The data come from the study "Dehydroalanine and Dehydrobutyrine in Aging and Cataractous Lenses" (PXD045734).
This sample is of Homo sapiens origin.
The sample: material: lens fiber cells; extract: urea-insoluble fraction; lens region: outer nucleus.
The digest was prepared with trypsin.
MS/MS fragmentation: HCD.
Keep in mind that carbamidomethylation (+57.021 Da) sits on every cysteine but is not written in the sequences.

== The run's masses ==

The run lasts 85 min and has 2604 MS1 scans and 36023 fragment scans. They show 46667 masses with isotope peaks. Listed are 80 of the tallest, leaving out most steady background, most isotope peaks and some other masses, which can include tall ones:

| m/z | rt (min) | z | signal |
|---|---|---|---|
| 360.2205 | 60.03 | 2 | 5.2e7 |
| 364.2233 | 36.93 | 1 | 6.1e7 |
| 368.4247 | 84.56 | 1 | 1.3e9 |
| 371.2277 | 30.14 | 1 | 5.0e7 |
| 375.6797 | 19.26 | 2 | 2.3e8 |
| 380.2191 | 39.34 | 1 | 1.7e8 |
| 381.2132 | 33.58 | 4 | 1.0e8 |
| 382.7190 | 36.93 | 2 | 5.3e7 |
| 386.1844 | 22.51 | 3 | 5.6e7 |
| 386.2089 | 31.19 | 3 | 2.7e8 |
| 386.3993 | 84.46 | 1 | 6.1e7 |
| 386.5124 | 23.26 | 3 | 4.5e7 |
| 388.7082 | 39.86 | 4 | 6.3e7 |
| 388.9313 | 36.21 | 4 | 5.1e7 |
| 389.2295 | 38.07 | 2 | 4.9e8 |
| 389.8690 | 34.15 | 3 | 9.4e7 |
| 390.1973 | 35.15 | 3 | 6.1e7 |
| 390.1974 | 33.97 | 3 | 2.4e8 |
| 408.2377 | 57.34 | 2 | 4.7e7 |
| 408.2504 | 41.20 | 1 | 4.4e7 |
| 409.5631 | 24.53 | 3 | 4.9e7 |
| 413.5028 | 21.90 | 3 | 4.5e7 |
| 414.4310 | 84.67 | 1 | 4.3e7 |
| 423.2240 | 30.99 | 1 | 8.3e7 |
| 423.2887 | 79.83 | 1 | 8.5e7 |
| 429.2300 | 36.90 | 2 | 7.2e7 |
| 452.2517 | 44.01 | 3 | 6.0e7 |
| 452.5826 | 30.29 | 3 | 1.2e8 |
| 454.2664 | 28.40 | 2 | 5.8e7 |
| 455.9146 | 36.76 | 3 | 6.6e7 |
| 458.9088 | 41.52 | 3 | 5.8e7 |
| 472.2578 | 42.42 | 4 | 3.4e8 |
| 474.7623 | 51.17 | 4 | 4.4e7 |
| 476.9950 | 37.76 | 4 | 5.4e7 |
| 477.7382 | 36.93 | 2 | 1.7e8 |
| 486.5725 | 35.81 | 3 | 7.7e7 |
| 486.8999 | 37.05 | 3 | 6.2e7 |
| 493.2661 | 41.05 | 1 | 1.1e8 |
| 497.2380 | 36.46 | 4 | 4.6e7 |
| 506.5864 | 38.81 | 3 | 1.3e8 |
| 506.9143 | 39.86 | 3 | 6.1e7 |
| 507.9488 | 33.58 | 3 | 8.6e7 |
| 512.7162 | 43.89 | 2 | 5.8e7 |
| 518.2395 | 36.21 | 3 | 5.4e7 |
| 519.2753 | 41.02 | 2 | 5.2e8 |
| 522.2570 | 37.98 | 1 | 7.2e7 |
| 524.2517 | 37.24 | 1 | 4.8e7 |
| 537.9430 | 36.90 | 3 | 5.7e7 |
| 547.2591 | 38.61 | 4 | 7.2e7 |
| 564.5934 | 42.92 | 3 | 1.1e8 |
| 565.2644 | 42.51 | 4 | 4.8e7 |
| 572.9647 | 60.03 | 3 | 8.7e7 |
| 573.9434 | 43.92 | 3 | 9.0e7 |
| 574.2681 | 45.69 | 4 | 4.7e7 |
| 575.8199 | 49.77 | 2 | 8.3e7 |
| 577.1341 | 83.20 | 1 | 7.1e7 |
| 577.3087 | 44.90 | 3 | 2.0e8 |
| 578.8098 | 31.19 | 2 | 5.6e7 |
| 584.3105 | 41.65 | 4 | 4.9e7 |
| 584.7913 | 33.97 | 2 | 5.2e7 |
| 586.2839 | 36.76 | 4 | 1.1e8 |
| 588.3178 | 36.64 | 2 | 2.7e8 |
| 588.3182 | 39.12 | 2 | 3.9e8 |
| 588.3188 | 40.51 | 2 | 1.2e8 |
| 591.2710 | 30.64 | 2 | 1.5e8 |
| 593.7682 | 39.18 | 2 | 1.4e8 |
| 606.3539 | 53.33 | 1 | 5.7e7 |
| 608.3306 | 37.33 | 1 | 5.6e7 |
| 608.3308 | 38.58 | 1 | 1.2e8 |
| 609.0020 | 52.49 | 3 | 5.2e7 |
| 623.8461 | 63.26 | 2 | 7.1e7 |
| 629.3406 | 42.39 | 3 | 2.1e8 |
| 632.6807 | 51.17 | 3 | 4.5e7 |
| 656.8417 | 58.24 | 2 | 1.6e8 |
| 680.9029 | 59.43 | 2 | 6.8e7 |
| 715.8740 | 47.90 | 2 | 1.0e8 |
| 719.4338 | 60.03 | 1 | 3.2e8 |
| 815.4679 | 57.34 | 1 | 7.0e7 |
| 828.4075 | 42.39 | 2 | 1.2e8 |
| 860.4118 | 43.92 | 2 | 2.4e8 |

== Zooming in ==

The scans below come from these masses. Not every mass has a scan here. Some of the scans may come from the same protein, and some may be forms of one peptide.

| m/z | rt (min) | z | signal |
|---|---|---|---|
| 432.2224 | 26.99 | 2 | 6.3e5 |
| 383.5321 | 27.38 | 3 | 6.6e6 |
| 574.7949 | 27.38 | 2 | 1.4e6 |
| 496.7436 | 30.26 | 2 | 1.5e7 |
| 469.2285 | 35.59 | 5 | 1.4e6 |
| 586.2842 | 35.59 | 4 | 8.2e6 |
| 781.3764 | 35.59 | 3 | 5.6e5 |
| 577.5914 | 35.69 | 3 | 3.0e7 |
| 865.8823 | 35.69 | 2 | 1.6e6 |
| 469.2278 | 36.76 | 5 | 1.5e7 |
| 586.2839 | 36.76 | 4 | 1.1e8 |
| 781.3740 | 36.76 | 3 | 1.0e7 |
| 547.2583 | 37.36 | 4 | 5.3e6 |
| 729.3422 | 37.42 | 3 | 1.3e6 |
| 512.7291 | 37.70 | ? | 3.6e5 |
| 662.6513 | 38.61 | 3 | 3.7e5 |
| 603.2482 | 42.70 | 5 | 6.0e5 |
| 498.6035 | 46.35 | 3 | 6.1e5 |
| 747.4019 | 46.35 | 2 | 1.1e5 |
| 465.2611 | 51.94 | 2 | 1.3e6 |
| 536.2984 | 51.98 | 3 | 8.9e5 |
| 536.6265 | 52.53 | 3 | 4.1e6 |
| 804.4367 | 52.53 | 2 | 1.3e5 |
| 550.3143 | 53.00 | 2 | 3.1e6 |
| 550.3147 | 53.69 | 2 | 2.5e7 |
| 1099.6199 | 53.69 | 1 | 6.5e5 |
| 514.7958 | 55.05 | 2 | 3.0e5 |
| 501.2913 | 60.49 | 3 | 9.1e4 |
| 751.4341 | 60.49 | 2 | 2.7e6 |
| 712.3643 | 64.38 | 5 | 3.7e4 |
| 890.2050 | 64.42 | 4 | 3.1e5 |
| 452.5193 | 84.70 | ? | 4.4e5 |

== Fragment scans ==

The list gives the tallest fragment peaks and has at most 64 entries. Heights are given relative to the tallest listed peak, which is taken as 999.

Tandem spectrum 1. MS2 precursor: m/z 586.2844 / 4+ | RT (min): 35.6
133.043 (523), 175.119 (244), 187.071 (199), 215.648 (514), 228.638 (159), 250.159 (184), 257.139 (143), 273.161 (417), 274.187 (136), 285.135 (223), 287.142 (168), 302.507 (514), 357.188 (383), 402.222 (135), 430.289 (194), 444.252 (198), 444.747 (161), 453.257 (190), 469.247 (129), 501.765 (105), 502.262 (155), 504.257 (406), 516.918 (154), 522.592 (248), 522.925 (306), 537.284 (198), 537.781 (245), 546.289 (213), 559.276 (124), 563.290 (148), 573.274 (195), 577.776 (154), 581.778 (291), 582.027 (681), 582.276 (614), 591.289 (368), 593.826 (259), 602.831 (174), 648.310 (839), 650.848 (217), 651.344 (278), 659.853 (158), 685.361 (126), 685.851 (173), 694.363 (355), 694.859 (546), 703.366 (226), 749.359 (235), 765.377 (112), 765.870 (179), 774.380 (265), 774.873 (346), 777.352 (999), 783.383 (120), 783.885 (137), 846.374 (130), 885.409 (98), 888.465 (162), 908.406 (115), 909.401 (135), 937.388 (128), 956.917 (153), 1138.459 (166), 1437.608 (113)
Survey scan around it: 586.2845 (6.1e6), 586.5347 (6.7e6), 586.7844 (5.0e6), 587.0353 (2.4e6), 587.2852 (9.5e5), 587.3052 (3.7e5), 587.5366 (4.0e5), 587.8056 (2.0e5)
Explained peaks: 175.119 y1+ +R, 274.187 y2+ +V, 430.289 y3+ +R, 215.648 y3++, 273.161 y4++ +D, 453.257 y7++ +RGF, 302.507 y7+++, 546.289 y9++ +AD, 602.831 y10++ +L, 402.222 y10+++, 659.853 y11++ +N, 703.366 y12++ +S, 469.247 y12+++, 783.383 y13++ +C, 522.592 y13+++, 357.188 b3+ +RAE, 504.257 b4+ +F, 591.289 b5+ +S, 648.310 b6+ +G, 777.352 b7+ +E, 937.388 b8+ +C, 1138.459 b10+ +SN, 1437.608 b13+ +LAD, 956.917 b17++, 444.252 y7-H2O++, 444.747 y7-NH3++, 501.765 y8-H2O++, 502.262 y8-NH3++, 537.284 y9-H2O++, 537.781 y9-NH3++, 593.826 y10-H2O++, 650.848 y11-H2O++, 651.344 y11-NH3++, 694.363 y12-H2O++, 694.859 y12-NH3++, 774.380 y13-H2O++, 774.873 y13-NH3++, 573.274 b5-H2O+, 287.142 b5-H2O++, 563.290 a5+, 749.359 a7+, 581.778 p-H2O++++, 582.027 p-NH3++++, 187.071 internal GE, 133.043 C(cam) immonium, 522.925 y13+++ M+1, 582.276 p-NH3++++ M+1, 783.885 y13++ M+1
Proposed peptide: RAEFSGECSNLADRGFDRVR
Confidence in the match: secure
Lower-ranked matches: none in contention

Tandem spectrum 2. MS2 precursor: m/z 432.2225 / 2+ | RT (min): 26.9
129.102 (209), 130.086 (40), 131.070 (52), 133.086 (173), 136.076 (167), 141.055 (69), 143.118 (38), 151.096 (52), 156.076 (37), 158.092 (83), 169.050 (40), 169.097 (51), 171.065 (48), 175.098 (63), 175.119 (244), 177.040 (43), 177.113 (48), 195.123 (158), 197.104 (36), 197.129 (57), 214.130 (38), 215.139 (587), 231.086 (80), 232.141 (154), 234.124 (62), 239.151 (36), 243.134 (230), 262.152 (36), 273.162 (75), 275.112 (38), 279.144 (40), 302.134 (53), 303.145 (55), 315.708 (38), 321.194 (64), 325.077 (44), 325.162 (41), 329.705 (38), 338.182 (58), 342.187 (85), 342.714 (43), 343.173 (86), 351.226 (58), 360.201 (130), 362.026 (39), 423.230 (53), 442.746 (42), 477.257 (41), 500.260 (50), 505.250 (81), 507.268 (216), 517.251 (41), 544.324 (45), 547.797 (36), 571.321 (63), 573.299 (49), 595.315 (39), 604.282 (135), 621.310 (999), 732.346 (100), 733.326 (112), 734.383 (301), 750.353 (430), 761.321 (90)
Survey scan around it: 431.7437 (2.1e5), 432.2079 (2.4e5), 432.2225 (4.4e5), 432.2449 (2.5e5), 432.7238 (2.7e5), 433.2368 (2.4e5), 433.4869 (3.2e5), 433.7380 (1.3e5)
Explained peaks: 175.119 y1+ +R, 232.141 y2+ +G, 360.201 y3+ +Q, 507.268 y4+ +F, 621.310 y5+ +N, 750.353 y6+ +E, 243.134 b2+ +LE, 158.092 y1-NH3+, 214.130 y2-H2O+, 342.187 y3-H2O+, 343.173 y3-NH3+, 604.282 y5-NH3+, 732.346 y6-H2O+, 733.326 y6-NH3+, 215.139 a2+
Proposed peptide: LENFQGR
Confidence in the match: secure
Lower-ranked matches: none in contention

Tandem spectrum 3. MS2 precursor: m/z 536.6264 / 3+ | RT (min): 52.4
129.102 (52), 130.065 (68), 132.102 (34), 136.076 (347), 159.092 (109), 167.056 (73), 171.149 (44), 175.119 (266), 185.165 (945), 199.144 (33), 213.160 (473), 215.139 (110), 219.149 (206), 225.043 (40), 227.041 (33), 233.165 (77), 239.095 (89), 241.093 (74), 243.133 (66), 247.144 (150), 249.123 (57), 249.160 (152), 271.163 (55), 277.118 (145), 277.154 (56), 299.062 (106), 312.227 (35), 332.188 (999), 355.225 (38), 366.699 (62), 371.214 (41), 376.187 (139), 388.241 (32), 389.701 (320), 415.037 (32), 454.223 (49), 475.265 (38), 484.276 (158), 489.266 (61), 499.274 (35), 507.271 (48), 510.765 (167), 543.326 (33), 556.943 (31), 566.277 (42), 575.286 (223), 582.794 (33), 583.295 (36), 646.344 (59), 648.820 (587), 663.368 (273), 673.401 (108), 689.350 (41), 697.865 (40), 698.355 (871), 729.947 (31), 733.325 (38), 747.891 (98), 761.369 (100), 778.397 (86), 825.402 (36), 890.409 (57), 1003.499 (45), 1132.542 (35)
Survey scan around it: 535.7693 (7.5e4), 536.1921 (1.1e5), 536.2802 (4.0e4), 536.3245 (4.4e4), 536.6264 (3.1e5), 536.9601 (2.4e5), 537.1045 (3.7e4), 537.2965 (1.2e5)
Explained peaks: 175.119 y1+ +R, 388.241 y3+ +GR, 663.368 y5+ +FQ, 332.188 y5++, 778.397 y6+ +N[Deamidated], 389.701 y6++, 454.223 y7++ +E, 510.765 y8++ +L, 575.286 y9++ +E, 648.820 y10++ +F, 698.355 y11++ +V, 747.891 y12++ +V, 213.160 b2+ +LV, 312.227 b3+ +V, 371.214 y3-NH3+, 499.274 y4-NH3+, 646.344 y5-NH3+, 761.369 y6-NH3+, 890.409 y7-NH3+, 1003.499 y8-NH3+, 1132.542 y9-NH3+, 566.277 y9-H2O++, 689.350 y11-H2O++, 185.165 a2+, 171.149 internal VV-CO, 199.144 internal VV, 215.139 internal EL-CO, 219.149 internal VF-CO, 243.133 internal EL, 247.144 internal VF, 249.123 internal FE-CO, 277.118 internal FE, 376.187 internal VFE
Proposed peptide: LVVFELEN[Deamidated]FQGRR
Confidence in the match: secure
Lower-ranked matches: none in contention

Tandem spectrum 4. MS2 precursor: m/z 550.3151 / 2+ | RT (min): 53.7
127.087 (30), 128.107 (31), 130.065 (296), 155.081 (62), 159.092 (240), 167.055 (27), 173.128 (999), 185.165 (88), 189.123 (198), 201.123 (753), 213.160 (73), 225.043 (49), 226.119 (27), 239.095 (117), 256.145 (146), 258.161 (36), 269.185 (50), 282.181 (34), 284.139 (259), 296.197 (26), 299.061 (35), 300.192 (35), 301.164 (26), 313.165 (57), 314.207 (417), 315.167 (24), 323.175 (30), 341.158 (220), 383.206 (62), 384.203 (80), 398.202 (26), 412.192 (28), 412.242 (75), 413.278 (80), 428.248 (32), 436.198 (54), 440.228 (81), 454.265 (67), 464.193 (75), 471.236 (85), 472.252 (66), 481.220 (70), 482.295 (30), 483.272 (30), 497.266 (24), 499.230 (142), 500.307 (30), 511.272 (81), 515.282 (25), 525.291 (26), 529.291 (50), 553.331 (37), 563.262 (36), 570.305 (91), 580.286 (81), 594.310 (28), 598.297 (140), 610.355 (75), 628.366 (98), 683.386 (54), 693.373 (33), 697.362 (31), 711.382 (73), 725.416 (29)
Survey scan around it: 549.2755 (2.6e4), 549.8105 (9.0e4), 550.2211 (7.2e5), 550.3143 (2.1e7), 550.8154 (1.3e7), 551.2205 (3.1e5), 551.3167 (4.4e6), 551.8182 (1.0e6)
Explained peaks: 189.123 y2+ +VA, 472.252 y4+ +PW, 201.123 b2+ +SI, 314.207 b3+ +I, 413.278 b4+ +V, 500.307 b5+ +S, 628.366 b7+ +AG, 725.416 b8+ +P, 296.197 b3-H2O+, 482.295 b5-H2O+, 553.331 b6-H2O+, 610.355 b7-H2O+, 173.128 a2+, 127.087 internal GP-CO, 155.081 internal GP, 185.165 internal IV-CO, 213.160 internal IV, 226.119 internal AGP, 256.145 internal PW-CO, 282.181 internal IVS-H2O, 284.139 internal PW, 300.192 internal IVS, 315.167 internal VSAG, 341.158 internal GPW, 383.206 internal PWV, 440.228 internal GPWV, 159.092 W immonium
Proposed peptide: SIIVSAGPWVA
Confidence in the match: secure
Lower-ranked matches: none in contention

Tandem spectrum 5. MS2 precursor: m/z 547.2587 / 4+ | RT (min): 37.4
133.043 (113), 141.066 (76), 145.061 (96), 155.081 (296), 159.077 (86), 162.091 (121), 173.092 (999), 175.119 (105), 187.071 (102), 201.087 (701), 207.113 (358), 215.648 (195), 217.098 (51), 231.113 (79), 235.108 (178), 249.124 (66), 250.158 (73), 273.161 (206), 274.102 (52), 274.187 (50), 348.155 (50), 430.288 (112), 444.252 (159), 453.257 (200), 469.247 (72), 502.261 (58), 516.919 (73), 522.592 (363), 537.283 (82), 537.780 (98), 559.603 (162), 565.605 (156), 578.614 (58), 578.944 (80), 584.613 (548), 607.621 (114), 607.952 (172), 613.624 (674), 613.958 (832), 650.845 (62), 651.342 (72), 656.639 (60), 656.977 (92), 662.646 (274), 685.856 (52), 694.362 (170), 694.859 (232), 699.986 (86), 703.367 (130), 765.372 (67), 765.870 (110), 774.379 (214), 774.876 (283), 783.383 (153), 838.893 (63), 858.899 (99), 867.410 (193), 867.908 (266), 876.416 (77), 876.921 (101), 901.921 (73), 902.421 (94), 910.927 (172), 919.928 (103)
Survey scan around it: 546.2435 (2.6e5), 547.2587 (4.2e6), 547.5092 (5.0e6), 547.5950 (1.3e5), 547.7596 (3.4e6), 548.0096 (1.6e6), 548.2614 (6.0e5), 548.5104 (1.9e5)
Against scan 1, the neutral mass is about 156.10 Da lighter. Recurring here: that scan's y3+, y3++, y4++, y7++, y12++, y12+++, y13++ and y13+++. Shifted by that mass: scan 1's b3+ to 201.087 (b2+ here), b4+ to 348.155 (b3+ here).
Explained peaks: 175.119 y1+ +R, 274.187 y2+ +V, 430.288 y3+ +R, 215.648 y3++, 273.161 y4++ +D, 453.257 y7++ +RGF, 703.367 y12++, 469.247 y12+++, 783.383 y13++ +C, 522.592 y13+++, 565.605 y14+++ +E, 876.416 y15++ +G, 584.613 y15+++, 919.928 y16++ +S, 613.624 y16+++, 662.646 y17+++ +F, 201.087 b2+ +AE, 348.155 b3+ +F, 444.252 y7-H2O++, 502.261 y8-NH3++, 537.283 y9-H2O++, 537.780 y9-NH3++, 650.845 y11-H2O++, 651.342 y11-NH3++, 694.362 y12-H2O++, 694.859 y12-NH3++, 774.379 y13-H2O++, 774.876 y13-NH3++, 838.893 y14-H2O++, 867.410 y15-H2O++, 867.908 y15-NH3++, 910.927 y16-H2O++, 173.092 a2+, 145.061 internal SG, 159.077 internal GE-CO, 187.071 internal GE, 207.113 internal FS-CO, 217.098 internal FS-H2O, 235.108 internal FS, 274.102 internal SGE, 133.043 C(cam) immonium, 613.958 y16+++ M+1, 876.921 y15++ M+1
Proposed peptide: AEFSGECSNLADRGFDRVR
Confidence in the match: secure
Lower-ranked matches: none in contention

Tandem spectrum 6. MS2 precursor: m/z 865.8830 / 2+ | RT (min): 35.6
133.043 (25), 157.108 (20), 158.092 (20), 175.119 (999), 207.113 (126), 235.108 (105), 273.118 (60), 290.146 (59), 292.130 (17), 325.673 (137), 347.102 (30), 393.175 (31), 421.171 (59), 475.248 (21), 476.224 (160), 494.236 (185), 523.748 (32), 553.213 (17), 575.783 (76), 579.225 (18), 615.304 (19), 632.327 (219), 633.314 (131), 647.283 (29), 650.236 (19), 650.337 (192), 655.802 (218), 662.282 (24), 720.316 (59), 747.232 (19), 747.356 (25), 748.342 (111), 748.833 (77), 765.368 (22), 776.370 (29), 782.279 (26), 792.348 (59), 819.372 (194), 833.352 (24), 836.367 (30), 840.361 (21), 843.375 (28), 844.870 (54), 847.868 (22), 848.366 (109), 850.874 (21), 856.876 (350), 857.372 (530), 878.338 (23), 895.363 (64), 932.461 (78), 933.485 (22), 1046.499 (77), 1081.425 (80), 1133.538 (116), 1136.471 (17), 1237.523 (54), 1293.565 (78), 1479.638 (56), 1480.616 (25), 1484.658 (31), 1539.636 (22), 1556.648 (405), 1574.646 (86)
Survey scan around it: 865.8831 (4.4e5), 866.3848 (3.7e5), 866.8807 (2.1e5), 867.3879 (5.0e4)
Explained peaks: 175.119 y1+ +R, 290.146 y2+ +D, 494.236 y4+ +GF, 650.337 y5+ +R, 765.368 y6+ +D, 475.248 y8++ +LA, 575.783 y10++ +SN, 655.802 y11++ +C, 720.316 y12++ +E, 748.833 y13++ +G, 792.348 y14++ +S, 235.108 b2+ +FS, 292.130 b3+ +G, 421.171 b4+ +E, 782.279 b7+ +CSN, 895.363 b8+ +L, 1081.425 b10+ +AD, 1237.523 b11+ +R, 1556.648 b14+ +GFD, 157.108 y1-H2O+, 158.092 y1-NH3+, 273.118 y2-NH3+, 476.224 y4-H2O+, 632.327 y5-H2O+, 633.314 y5-NH3+, 747.356 y6-H2O+, 748.342 y6-NH3+, 819.372 y7-NH3+, 932.461 y8-NH3+, 1046.499 y9-NH3+, 1133.538 y10-NH3+, 1293.565 y11-NH3+, 647.283 y11-NH3++, 1479.638 y13-NH3+, 878.338 b8-NH3+, 207.113 a2+, 393.175 a4+, 856.876 p-H2O++, 857.372 p-NH3++, 347.102 internal GEC, 133.043 C(cam) immonium
Proposed peptide: FSGECSNLADRGFDR
Confidence in the match: secure
Lower-ranked matches: none in contention

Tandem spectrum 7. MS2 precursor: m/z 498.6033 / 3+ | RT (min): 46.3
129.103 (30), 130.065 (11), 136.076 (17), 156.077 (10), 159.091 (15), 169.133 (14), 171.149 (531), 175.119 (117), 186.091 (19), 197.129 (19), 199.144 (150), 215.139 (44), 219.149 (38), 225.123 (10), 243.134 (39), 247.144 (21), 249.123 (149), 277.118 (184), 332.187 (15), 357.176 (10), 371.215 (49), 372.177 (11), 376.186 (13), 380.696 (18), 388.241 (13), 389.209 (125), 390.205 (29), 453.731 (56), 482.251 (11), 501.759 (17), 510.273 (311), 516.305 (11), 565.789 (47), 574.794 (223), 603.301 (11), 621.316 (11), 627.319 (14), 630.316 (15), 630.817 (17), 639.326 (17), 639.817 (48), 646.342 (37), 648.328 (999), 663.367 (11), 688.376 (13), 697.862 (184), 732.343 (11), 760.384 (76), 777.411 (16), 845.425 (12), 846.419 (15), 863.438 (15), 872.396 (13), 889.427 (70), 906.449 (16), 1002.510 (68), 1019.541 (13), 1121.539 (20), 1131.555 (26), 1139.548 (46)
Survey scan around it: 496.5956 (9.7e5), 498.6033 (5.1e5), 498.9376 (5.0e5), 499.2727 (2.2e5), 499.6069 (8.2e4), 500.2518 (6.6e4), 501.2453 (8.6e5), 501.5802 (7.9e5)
Relative to scan 3, the neutral mass is about 114.07 Da lighter. The peaks in common include scan 3's y1+, y3+, y5+ and y5++. Shifted by that mass, divided by the ion's charge: that scan's y8++ to 453.731 (y7++ here).
Explained peaks: 175.119 y1+ +R, 388.241 y3+ +GR, 516.305 y4+ +Q, 663.367 y5+ +F, 332.187 y5++, 777.411 y6+ +N, 389.209 y6++, 906.449 y7+ +E, 453.731 y7++, 1019.541 y8+ +L, 510.273 y8++, 574.794 y9++ +E, 648.328 y10++ +F, 697.862 y11++ +V, 199.144 b2+ +VV, 371.215 y3-NH3+, 646.342 y5-NH3+, 760.384 y6-NH3+, 380.696 y6-NH3++, 889.427 y7-NH3+, 1002.510 y8-NH3+, 501.759 y8-NH3++, 1131.555 y9-NH3+, 565.789 y9-H2O++, 639.326 y10-H2O++, 639.817 y10-NH3++, 171.149 a2+, 215.139 internal EL-CO, 219.149 internal VF-CO, 225.123 internal EL-H2O, 243.134 internal EL, 247.144 internal VF, 249.123 internal FE-CO, 277.118 internal FE, 357.176 internal LEN, 372.177 internal ELE, 376.186 internal VFE, 390.205 internal FEL
Proposed peptide: VVFELENFQGRR
Confidence in the match: secure
Lower-ranked matches: none in contention

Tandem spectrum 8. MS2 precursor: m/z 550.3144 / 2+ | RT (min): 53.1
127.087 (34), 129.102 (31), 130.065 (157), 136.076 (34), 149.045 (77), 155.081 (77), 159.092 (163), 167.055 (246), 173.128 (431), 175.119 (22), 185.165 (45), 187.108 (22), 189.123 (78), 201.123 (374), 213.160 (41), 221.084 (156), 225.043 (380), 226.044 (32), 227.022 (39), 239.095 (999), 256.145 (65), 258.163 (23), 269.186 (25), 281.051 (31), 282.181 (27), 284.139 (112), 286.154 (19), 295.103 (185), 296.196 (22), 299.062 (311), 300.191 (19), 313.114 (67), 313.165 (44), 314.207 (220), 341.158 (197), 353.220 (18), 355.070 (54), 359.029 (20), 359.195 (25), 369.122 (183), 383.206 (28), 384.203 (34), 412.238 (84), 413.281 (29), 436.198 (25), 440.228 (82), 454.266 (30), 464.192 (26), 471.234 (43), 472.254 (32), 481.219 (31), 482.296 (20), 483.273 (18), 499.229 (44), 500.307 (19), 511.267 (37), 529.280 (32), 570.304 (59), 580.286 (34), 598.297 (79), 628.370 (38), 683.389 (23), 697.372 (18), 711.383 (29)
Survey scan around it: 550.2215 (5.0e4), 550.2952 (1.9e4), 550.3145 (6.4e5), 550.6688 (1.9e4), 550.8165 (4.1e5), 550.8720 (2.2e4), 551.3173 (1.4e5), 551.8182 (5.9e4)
The same precursor as scan 4. Shared peaks include scan 4's b2+, b3+, b4+, b5+, b7+, y2+ and y4+.
Explained peaks: 189.123 y2+ +VA, 472.254 y4+ +PW, 529.280 y5+ +G, 201.123 b2+ +SI, 314.207 b3+ +I, 413.281 b4+ +V, 500.307 b5+ +S, 628.370 b7+ +AG, 296.196 b3-H2O+, 482.296 b5-H2O+, 173.128 a2+, 282.181 internal IVS-H2O, 300.191 internal IVS, 383.206 internal PWV, 440.228 internal GPWV, 159.092 W immonium
Proposed peptide: SIIVSAGPWVA
Confidence in the match: secure
Lower-ranked matches: none in contention

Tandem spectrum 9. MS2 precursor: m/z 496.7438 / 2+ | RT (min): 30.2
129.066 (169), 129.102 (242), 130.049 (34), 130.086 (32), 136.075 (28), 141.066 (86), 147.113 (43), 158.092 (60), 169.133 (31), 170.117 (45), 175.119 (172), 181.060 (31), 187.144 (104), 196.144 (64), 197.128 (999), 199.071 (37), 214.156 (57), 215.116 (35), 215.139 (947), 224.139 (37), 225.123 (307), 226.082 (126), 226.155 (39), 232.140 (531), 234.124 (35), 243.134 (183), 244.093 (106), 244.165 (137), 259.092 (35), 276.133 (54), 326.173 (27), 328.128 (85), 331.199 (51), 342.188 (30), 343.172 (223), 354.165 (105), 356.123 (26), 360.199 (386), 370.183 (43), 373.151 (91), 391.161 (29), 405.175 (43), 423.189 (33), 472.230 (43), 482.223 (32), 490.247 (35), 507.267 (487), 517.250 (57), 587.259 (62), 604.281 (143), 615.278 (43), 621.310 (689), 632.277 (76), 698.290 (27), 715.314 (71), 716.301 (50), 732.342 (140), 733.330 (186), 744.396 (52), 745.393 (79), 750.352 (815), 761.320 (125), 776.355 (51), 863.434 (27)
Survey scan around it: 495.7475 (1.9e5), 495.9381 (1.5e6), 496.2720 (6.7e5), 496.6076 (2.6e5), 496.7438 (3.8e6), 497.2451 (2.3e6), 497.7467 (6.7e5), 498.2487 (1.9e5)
Compared with scan 2, this peptide measures about 129.04 Da heavier. Shared peaks include scan 2's y1+, y2+, y3+, y4+, y5+ and y6+.
Explained peaks: 175.119 y1+ +R, 232.140 y2+ +G, 360.199 y3+ +Q, 507.267 y4+ +F, 621.310 y5+ +N, 750.352 y6+ +E, 863.434 y7+ +L, 243.134 b2+ +EL, 158.092 y1-NH3+, 215.116 y2-NH3+, 342.188 y3-H2O+, 343.172 y3-NH3+, 604.281 y5-NH3+, 732.342 y6-H2O+, 733.330 y6-NH3+, 225.123 b2-H2O+, 354.165 b3-H2O+, 615.278 b5-H2O+, 215.139 a2+, 226.082 internal EN-H2O, 244.093 internal EN, 276.133 internal FQ, 373.151 internal ENF-H2O, 391.161 internal ENF
Proposed peptide: ELENFQGR
Confidence in the match: secure
Lower-ranked matches: none in contention

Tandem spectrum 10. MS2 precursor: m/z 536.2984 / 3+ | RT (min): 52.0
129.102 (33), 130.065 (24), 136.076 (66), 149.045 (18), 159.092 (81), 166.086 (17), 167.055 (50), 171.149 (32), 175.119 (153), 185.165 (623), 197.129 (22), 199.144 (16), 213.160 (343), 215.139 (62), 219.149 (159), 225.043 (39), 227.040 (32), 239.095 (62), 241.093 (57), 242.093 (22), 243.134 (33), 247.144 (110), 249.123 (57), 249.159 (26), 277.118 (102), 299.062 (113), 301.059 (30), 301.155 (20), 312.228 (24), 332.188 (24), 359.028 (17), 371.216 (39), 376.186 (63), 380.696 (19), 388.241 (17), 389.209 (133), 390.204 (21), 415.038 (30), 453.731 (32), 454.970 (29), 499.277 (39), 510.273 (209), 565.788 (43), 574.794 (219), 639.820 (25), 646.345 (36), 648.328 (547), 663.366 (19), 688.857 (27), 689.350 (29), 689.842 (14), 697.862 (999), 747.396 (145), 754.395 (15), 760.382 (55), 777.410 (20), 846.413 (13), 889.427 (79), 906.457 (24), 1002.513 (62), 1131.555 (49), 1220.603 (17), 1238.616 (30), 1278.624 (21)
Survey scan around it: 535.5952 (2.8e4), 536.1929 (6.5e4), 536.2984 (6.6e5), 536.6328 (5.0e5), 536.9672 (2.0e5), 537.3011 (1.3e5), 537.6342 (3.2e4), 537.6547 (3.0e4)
Relative to scan 3, the neutral mass is about 0.98 Da lighter. Shared peaks include scan 3's b2+, b3+, y1+, y3+, y5+ and y5++. Moved by the same mass, divided by the ion's charge: that scan's y6+ to 777.410, y6++ to 389.209, y7++ to 453.731, y8++ to 510.273, y9++ to 574.794.
Explained peaks: 175.119 y1+ +R, 388.241 y3+ +GR, 663.366 y5+ +FQ, 332.188 y5++, 777.410 y6+ +N, 389.209 y6++, 906.457 y7+ +E, 453.731 y7++, 510.273 y8++ +L, 574.794 y9++ +E, 648.328 y10++ +F, 697.862 y11++ +V, 747.396 y12++ +V, 213.160 b2+ +LV, 312.228 b3+ +V, 371.216 y3-NH3+, 499.277 y4-NH3+, 646.345 y5-NH3+, 760.382 y6-NH3+, 380.696 y6-NH3++, 889.427 y7-NH3+, 1002.513 y8-NH3+, 1131.555 y9-NH3+, 565.788 y9-H2O++, 1278.624 y10-NH3+, 639.820 y10-NH3++, 688.857 y11-H2O++, 689.350 y11-NH3++, 185.165 a2+, 171.149 internal VV-CO, 199.144 internal VV, 215.139 internal EL-CO, 219.149 internal VF-CO, 243.134 internal EL, 247.144 internal VF, 249.123 internal FE-CO, 277.118 internal FE, 376.186 internal VFE, 390.204 internal FEL
Proposed peptide: LVVFELENFQGRR
Confidence in the match: secure
Lower-ranked matches: none in contention

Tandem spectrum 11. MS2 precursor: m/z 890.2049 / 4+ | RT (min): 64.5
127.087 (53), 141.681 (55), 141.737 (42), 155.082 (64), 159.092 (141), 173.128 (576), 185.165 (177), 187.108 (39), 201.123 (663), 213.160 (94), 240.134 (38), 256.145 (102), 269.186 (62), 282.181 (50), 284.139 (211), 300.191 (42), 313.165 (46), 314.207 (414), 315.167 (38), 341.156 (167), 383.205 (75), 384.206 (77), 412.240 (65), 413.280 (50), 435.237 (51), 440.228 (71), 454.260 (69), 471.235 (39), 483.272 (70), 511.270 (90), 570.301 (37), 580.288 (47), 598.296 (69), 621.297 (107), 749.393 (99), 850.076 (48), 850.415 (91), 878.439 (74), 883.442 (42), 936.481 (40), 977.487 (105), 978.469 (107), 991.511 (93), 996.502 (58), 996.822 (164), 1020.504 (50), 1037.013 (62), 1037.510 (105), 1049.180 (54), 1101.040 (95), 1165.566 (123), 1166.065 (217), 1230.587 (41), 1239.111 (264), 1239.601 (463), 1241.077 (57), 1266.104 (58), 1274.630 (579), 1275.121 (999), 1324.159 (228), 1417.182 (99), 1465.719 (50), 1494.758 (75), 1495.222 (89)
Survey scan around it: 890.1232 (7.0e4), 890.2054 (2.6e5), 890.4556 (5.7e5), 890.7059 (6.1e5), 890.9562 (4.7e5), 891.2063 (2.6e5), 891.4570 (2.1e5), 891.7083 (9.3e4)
Relative to scan 4, this peptide measures about 2458.17 Da heavier. Recurring here: scan 4's b2+, b3+ and b4+.
Explained peaks: 435.237 y3+ +YPR, 621.297 y5+ +GE, 749.393 y6+ +K, 878.439 y7+ +E, 991.511 y8+ +L, 936.481 y15++, 1037.013 y17++ +SN, 1101.040 y18++ +Q, 1165.566 y19++ +E, 1239.111 y20++ +F, 1274.630 y21++ +A, 850.076 y21+++, 1324.159 y22++ +V, 1417.182 y23++ +W, 1465.719 y24++ +P, 977.487 y24+++, 996.502 y25+++ +G, 1049.180 y27+++ +SA, 201.123 b2+ +SI, 314.207 b3+ +I, 413.280 b4+ +V, 1494.758 y12-NH3+, 1230.587 y20-NH3++, 1266.104 y21-NH3++, 1275.121 b23-H2O++, 173.128 a2+, 127.087 internal GP-CO, 155.082 internal GP, 185.165 internal IV-CO, 187.108 internal VS, 213.160 internal IV, 256.145 internal PW-CO, 282.181 internal IVS-H2O, 284.139 internal PW, 300.191 internal IVS, 315.167 internal EKG, 383.205 internal PWV, 440.228 internal GPWV, 159.092 W immonium, 850.415 y21+++ M+1, 1037.510 y17++ M+1, 1166.065 y19++ M+1
Proposed peptide: SIIVSAGPWVAFEQSNFRGEMFILEKGEYPR
Confidence in the match: secure
Lower-ranked matches: none in contention

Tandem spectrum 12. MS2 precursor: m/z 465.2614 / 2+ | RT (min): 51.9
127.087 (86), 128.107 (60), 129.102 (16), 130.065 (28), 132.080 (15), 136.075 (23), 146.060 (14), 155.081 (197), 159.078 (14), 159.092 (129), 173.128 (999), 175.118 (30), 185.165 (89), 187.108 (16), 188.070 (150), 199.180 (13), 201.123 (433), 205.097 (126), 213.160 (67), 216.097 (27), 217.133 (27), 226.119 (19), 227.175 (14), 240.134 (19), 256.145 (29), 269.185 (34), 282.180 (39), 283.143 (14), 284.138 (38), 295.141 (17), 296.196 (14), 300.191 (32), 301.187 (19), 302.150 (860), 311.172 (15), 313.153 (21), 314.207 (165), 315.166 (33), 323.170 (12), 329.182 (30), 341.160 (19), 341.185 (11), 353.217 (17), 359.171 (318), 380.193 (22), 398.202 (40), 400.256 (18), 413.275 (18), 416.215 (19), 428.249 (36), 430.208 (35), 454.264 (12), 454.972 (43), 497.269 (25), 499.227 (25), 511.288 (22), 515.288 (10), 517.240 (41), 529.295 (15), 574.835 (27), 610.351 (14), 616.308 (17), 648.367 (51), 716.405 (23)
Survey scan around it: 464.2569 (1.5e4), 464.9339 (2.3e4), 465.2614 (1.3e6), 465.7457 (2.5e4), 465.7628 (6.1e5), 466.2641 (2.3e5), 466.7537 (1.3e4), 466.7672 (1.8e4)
Against scan 8, the neutral mass is about 170.11 Da lighter. Shared peaks include scan 8's b2+, b3+ and b4+. Moved by the same mass: scan 8's y4+ to 302.150 (y2+ here), y5+ to 359.171 (y3+ here).
Explained peaks: 205.097 y1+ +W, 302.150 y2+ +P, 359.171 y3+ +G, 430.208 y4+ +A, 517.240 y5+ +S, 616.308 y6+ +V, 201.123 b2+ +SI, 314.207 b3+ +I, 413.275 b4+ +V, 284.138 y2-H2O+, 341.160 y3-H2O+, 499.227 y5-H2O+, 296.196 b3-H2O+, 610.351 b7-H2O+, 173.128 a2+, 127.087 internal GP-CO, 155.081 internal GP, 159.078 internal SA, 185.165 internal IV-CO, 187.108 internal VS, 199.180 internal II-CO, 213.160 internal IV, 216.097 internal SAG, 226.119 internal AGP, 227.175 internal II, 282.180 internal IVS-H2O, 300.191 internal IVS, 313.153 internal SAGP, 315.166 internal VSAG, 159.092 W immonium
Proposed peptide: SIIVSAGPW
Confidence in the match: secure
Lower-ranked matches: none in contention

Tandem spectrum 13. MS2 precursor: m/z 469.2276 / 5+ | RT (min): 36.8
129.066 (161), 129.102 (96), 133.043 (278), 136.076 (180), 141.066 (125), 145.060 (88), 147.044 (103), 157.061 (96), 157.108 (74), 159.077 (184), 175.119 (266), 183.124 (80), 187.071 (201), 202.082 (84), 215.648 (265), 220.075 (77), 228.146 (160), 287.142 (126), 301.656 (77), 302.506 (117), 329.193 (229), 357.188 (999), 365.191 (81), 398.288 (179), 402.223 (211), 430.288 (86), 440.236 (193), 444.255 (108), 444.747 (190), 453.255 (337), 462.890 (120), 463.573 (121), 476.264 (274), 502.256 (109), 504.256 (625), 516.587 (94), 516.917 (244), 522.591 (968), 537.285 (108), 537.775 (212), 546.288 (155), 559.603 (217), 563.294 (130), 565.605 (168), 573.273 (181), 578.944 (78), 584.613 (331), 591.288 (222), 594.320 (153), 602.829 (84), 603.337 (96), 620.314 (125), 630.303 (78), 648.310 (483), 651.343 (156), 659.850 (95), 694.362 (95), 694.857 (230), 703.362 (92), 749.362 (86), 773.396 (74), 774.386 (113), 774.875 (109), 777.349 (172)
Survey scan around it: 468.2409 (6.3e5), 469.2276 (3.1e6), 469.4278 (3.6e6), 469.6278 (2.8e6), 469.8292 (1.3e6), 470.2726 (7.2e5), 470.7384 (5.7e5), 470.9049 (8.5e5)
Same neutral mass as scan 1, at another charge. Shared peaks include that scan's y7++, y7+++, y9++, y10++, y10+++, y11++, y12++ and y13+++.
Explained peaks: 175.119 y1+ +R, 430.288 y3+ +RV, 215.648 y3++, 453.255 y7++, 302.506 y7+++, 546.288 y9++ +AD, 602.829 y10++ +L, 402.223 y10+++, 659.850 y11++ +N, 440.236 y11+++, 703.362 y12++ +S, 522.591 y13+++ +C, 565.605 y14+++ +E, 584.613 y15+++ +G, 228.146 b2+ +RA, 357.188 b3+ +E, 504.256 b4+ +F, 591.288 b5+ +S, 648.310 b6+ +G, 777.349 b7+ +E, 157.108 y1-H2O+, 444.255 y7-H2O++, 444.747 y7-NH3++, 502.256 y8-NH3++, 537.285 y9-H2O++, 537.775 y9-NH3++, 594.320 y10-NH3++, 651.343 y11-NH3++, 694.362 y12-H2O++, 694.857 y12-NH3++, 774.875 y13-NH3++, 573.273 b5-H2O+, 287.142 b5-H2O++, 630.303 b6-H2O+, 329.193 a3+, 476.264 a4+, 563.294 a5+, 620.314 a6+, 749.362 a7+, 145.060 internal SG, 159.077 internal GE-CO, 187.071 internal GE, 202.082 internal SN, 133.043 C(cam) immonium
Proposed peptide: RAEFSGECSNLADRGFDRVR
Confidence in the match: secure
Lower-ranked matches: none in contention

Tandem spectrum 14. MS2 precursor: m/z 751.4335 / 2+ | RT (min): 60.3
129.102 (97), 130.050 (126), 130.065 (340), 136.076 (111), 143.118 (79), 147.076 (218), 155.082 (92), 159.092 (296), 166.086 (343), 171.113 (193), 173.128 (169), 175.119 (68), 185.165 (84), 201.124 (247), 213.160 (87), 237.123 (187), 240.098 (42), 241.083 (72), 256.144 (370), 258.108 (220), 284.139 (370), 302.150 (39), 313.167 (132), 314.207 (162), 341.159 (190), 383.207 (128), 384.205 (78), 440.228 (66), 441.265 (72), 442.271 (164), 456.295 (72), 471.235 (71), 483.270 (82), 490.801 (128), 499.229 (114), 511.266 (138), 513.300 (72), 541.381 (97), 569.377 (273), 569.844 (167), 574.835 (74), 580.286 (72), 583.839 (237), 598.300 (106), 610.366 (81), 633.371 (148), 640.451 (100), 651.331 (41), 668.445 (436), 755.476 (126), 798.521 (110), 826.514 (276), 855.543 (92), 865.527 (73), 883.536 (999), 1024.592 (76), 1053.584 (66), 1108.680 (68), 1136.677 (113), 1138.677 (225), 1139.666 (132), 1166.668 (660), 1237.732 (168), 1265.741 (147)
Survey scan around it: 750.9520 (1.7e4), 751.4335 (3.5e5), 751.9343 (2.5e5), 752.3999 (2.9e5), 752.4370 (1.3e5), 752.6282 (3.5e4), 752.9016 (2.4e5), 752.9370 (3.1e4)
Explained peaks: 166.086 y1+ +F, 237.123 y2+ +A, 456.295 b4+, 569.377 b5+ +I, 668.445 b6+ +V, 755.476 b7+ +S, 826.514 b8+ +A, 883.536 b9+ +G, 442.271 b9++, 490.801 b10++ +P, 1166.668 b11+ +W, 583.839 b11++, 1265.741 b12+ +V, 633.371 b12++, 865.527 b9-H2O+, 574.835 b11-H2O++, 541.381 a5+, 640.451 a6+, 798.521 a8+, 855.543 a9+, 1138.677 a11+, 143.118 internal VA-CO, 155.082 internal GP, 171.113 internal VA, 173.128 internal SI-CO, 185.165 internal IV-CO, 201.124 internal SI, 213.160 internal IV, 256.144 internal PW-CO, 284.139 internal PW, 314.207 internal SII, 341.159 internal GPW, 383.207 internal PWV, 440.228 internal GPWV, 159.092 W immonium
Proposed peptide: VRSIIVSAGPWVAF
Confidence in the match: secure
Lower-ranked matches: none in contention

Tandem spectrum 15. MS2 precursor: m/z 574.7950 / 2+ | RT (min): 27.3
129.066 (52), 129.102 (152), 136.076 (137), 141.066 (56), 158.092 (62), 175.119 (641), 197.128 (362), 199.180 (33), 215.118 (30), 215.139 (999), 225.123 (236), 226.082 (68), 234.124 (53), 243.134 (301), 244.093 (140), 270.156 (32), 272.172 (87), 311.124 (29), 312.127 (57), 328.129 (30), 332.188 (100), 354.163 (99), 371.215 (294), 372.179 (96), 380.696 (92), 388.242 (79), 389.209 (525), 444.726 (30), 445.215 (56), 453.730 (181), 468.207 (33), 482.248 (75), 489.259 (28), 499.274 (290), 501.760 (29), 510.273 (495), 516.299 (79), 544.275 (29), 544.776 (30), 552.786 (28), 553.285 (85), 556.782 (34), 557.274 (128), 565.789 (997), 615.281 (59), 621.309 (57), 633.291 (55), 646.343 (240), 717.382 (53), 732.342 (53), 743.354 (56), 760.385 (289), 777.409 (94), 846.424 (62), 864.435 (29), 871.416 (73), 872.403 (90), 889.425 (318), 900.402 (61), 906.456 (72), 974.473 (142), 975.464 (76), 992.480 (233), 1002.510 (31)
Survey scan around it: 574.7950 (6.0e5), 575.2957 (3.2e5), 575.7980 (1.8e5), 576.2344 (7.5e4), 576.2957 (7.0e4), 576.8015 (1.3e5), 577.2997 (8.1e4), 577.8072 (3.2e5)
Relative to scan 9, this peptide measures about 156.10 Da heavier. Shared peaks include scan 9's b2+ and y1+. Moved by the same mass: that scan's y2+ to 388.242 (y3+ here), y3+ to 516.299 (y4+ here), y5+ to 777.409 (y6+ here), y6+ to 906.456 (y7+ here).
Explained peaks: 175.119 y1+ +R, 388.242 y3+ +GR, 516.299 y4+ +Q, 332.188 y5++ +F, 777.409 y6+ +N, 389.209 y6++, 906.456 y7+ +E, 453.730 y7++, 510.273 y8++ +L, 243.134 b2+ +EL, 372.179 b3+ +E, 633.291 b5+ +NF, 974.473 b8+ +QGR, 158.092 y1-NH3+, 371.215 y3-NH3+, 499.274 y4-NH3+, 646.343 y5-NH3+, 760.385 y6-NH3+, 380.696 y6-NH3++, 889.425 y7-NH3+, 444.726 y7-H2O++, 445.215 y7-NH3++, 1002.510 y8-NH3+, 501.760 y8-NH3++, 225.123 b2-H2O+, 354.163 b3-H2O+, 468.207 b4-H2O+, 615.281 b5-H2O+, 215.139 a2+, 565.789 p-H2O++, 226.082 internal EN-H2O, 244.093 internal EN, 489.259 internal FQGR
Proposed peptide: ELENFQGRR
Confidence in the match: secure
Lower-ranked matches: none in contention

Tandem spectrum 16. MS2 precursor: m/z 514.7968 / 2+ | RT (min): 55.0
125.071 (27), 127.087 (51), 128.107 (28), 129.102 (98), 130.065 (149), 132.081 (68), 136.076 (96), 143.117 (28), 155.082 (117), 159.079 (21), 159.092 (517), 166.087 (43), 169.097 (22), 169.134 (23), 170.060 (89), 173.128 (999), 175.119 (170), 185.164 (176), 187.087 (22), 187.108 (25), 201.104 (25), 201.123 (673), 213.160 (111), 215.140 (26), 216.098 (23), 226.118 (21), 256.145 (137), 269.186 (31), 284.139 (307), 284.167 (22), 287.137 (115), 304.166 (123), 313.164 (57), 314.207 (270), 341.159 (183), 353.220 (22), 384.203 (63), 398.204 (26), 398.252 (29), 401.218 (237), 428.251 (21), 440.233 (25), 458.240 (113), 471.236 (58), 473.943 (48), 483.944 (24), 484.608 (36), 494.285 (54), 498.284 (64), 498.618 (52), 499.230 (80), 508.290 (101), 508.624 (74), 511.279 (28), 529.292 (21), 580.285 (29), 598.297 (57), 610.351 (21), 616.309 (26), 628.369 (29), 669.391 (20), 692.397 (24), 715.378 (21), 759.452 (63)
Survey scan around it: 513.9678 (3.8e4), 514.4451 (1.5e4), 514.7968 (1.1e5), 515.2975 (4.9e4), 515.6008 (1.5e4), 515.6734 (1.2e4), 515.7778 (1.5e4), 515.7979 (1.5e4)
Compared with scan 8, this peptide measures about 71.04 Da lighter. Recurring here: that scan's b2+, b3+ and b7+. Moved by the same mass: scan 8's y4+ to 401.218 (y3+ here), y5+ to 458.240 (y4+ here).
Explained peaks: 304.166 y2+ +WV, 401.218 y3+ +P, 458.240 y4+ +G, 616.309 y6+ +SA, 715.378 y7+ +V, 201.123 b2+ +SI, 314.207 b3+ +I, 628.369 b7+, 598.297 y6-H2O+, 610.351 b7-H2O+, 173.128 a2+, 127.087 internal GP-CO, 155.082 internal GP, 169.097 internal VS-H2O, 185.164 internal IV-CO, 187.108 internal VS, 213.160 internal IV, 216.098 internal SAG, 226.118 internal AGP, 256.145 internal PW-CO, 284.139 internal PW, 341.159 internal GPW, 159.092 W immonium
Proposed peptide: SIIVSAGPWV
Confidence in the match: secure
Lower-ranked matches: none in contention

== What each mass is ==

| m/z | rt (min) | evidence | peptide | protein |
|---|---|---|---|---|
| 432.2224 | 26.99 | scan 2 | LENFQGR | CRYBB1 |
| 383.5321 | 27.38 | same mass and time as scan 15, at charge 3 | ELENFQGRR | CRYBB1 |
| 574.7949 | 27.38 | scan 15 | ELENFQGRR | CRYBB1 |
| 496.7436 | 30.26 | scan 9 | ELENFQGR | CRYBB1 |
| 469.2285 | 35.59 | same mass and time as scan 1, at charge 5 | RAEFSGECSNLADRGFDRVR | CRYBB1 |
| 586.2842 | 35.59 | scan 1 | RAEFSGECSNLADRGFDRVR | CRYBB1 |
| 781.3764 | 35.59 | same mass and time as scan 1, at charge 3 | RAEFSGECSNLADRGFDRVR | CRYBB1 |
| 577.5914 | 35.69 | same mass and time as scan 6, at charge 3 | FSGECSNLADRGFDR | CRYBB1 |
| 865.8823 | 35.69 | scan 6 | FSGECSNLADRGFDR | CRYBB1 |
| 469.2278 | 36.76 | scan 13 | RAEFSGECSNLADRGFDRVR | CRYBB1 |
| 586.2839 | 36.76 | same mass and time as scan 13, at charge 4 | RAEFSGECSNLADRGFDRVR | CRYBB1 |
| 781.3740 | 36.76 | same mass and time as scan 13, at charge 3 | RAEFSGECSNLADRGFDRVR | CRYBB1 |
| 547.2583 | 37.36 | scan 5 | AEFSGECSNLADRGFDRVR | CRYBB1 |
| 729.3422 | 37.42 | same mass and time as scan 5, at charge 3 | AEFSGECSNLADRGFDRVR | CRYBB1 |
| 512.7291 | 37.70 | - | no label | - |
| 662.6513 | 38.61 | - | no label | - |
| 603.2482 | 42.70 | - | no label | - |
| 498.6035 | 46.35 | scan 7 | VVFELENFQGRR | CRYBB1 |
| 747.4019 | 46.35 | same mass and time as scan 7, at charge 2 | VVFELENFQGRR | CRYBB1 |
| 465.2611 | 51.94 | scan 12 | SIIVSAGPW | CRYBB1 |
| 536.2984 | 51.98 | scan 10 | LVVFELENFQGRR | CRYBB1 |
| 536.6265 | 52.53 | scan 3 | LVVFELEN[Deamidated]FQGRR | CRYBB1 |
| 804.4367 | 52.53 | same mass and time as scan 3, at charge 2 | LVVFELEN[Deamidated]FQGRR | CRYBB1 |
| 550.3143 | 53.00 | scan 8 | SIIVSAGPWVA | CRYBB1 |
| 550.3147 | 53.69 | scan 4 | SIIVSAGPWVA | CRYBB1 |
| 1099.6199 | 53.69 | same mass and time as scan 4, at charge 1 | SIIVSAGPWVA | CRYBB1 |
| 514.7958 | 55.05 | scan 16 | SIIVSAGPWV | CRYBB1 |
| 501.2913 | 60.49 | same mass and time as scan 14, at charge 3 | VRSIIVSAGPWVAF | CRYBB1 |
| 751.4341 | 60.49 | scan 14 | VRSIIVSAGPWVAF | CRYBB1 |
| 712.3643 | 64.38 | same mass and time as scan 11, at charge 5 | SIIVSAGPWVAFEQSNFRGEMFILEKGEYPR | CRYBB1 |
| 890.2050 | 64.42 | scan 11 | SIIVSAGPWVAFEQSNFRGEMFILEKGEYPR | CRYBB1 |
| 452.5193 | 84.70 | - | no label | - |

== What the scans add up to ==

- Scans 1, 2, 3, 4, 5, 6, 7, 8, 9, 10, 11, 12, 13, 14, 15 and 16: 13 peptides of Beta-crystallin B1 (CRYBB1, P53674). These scans cover residues 61-123 of its 252 residues.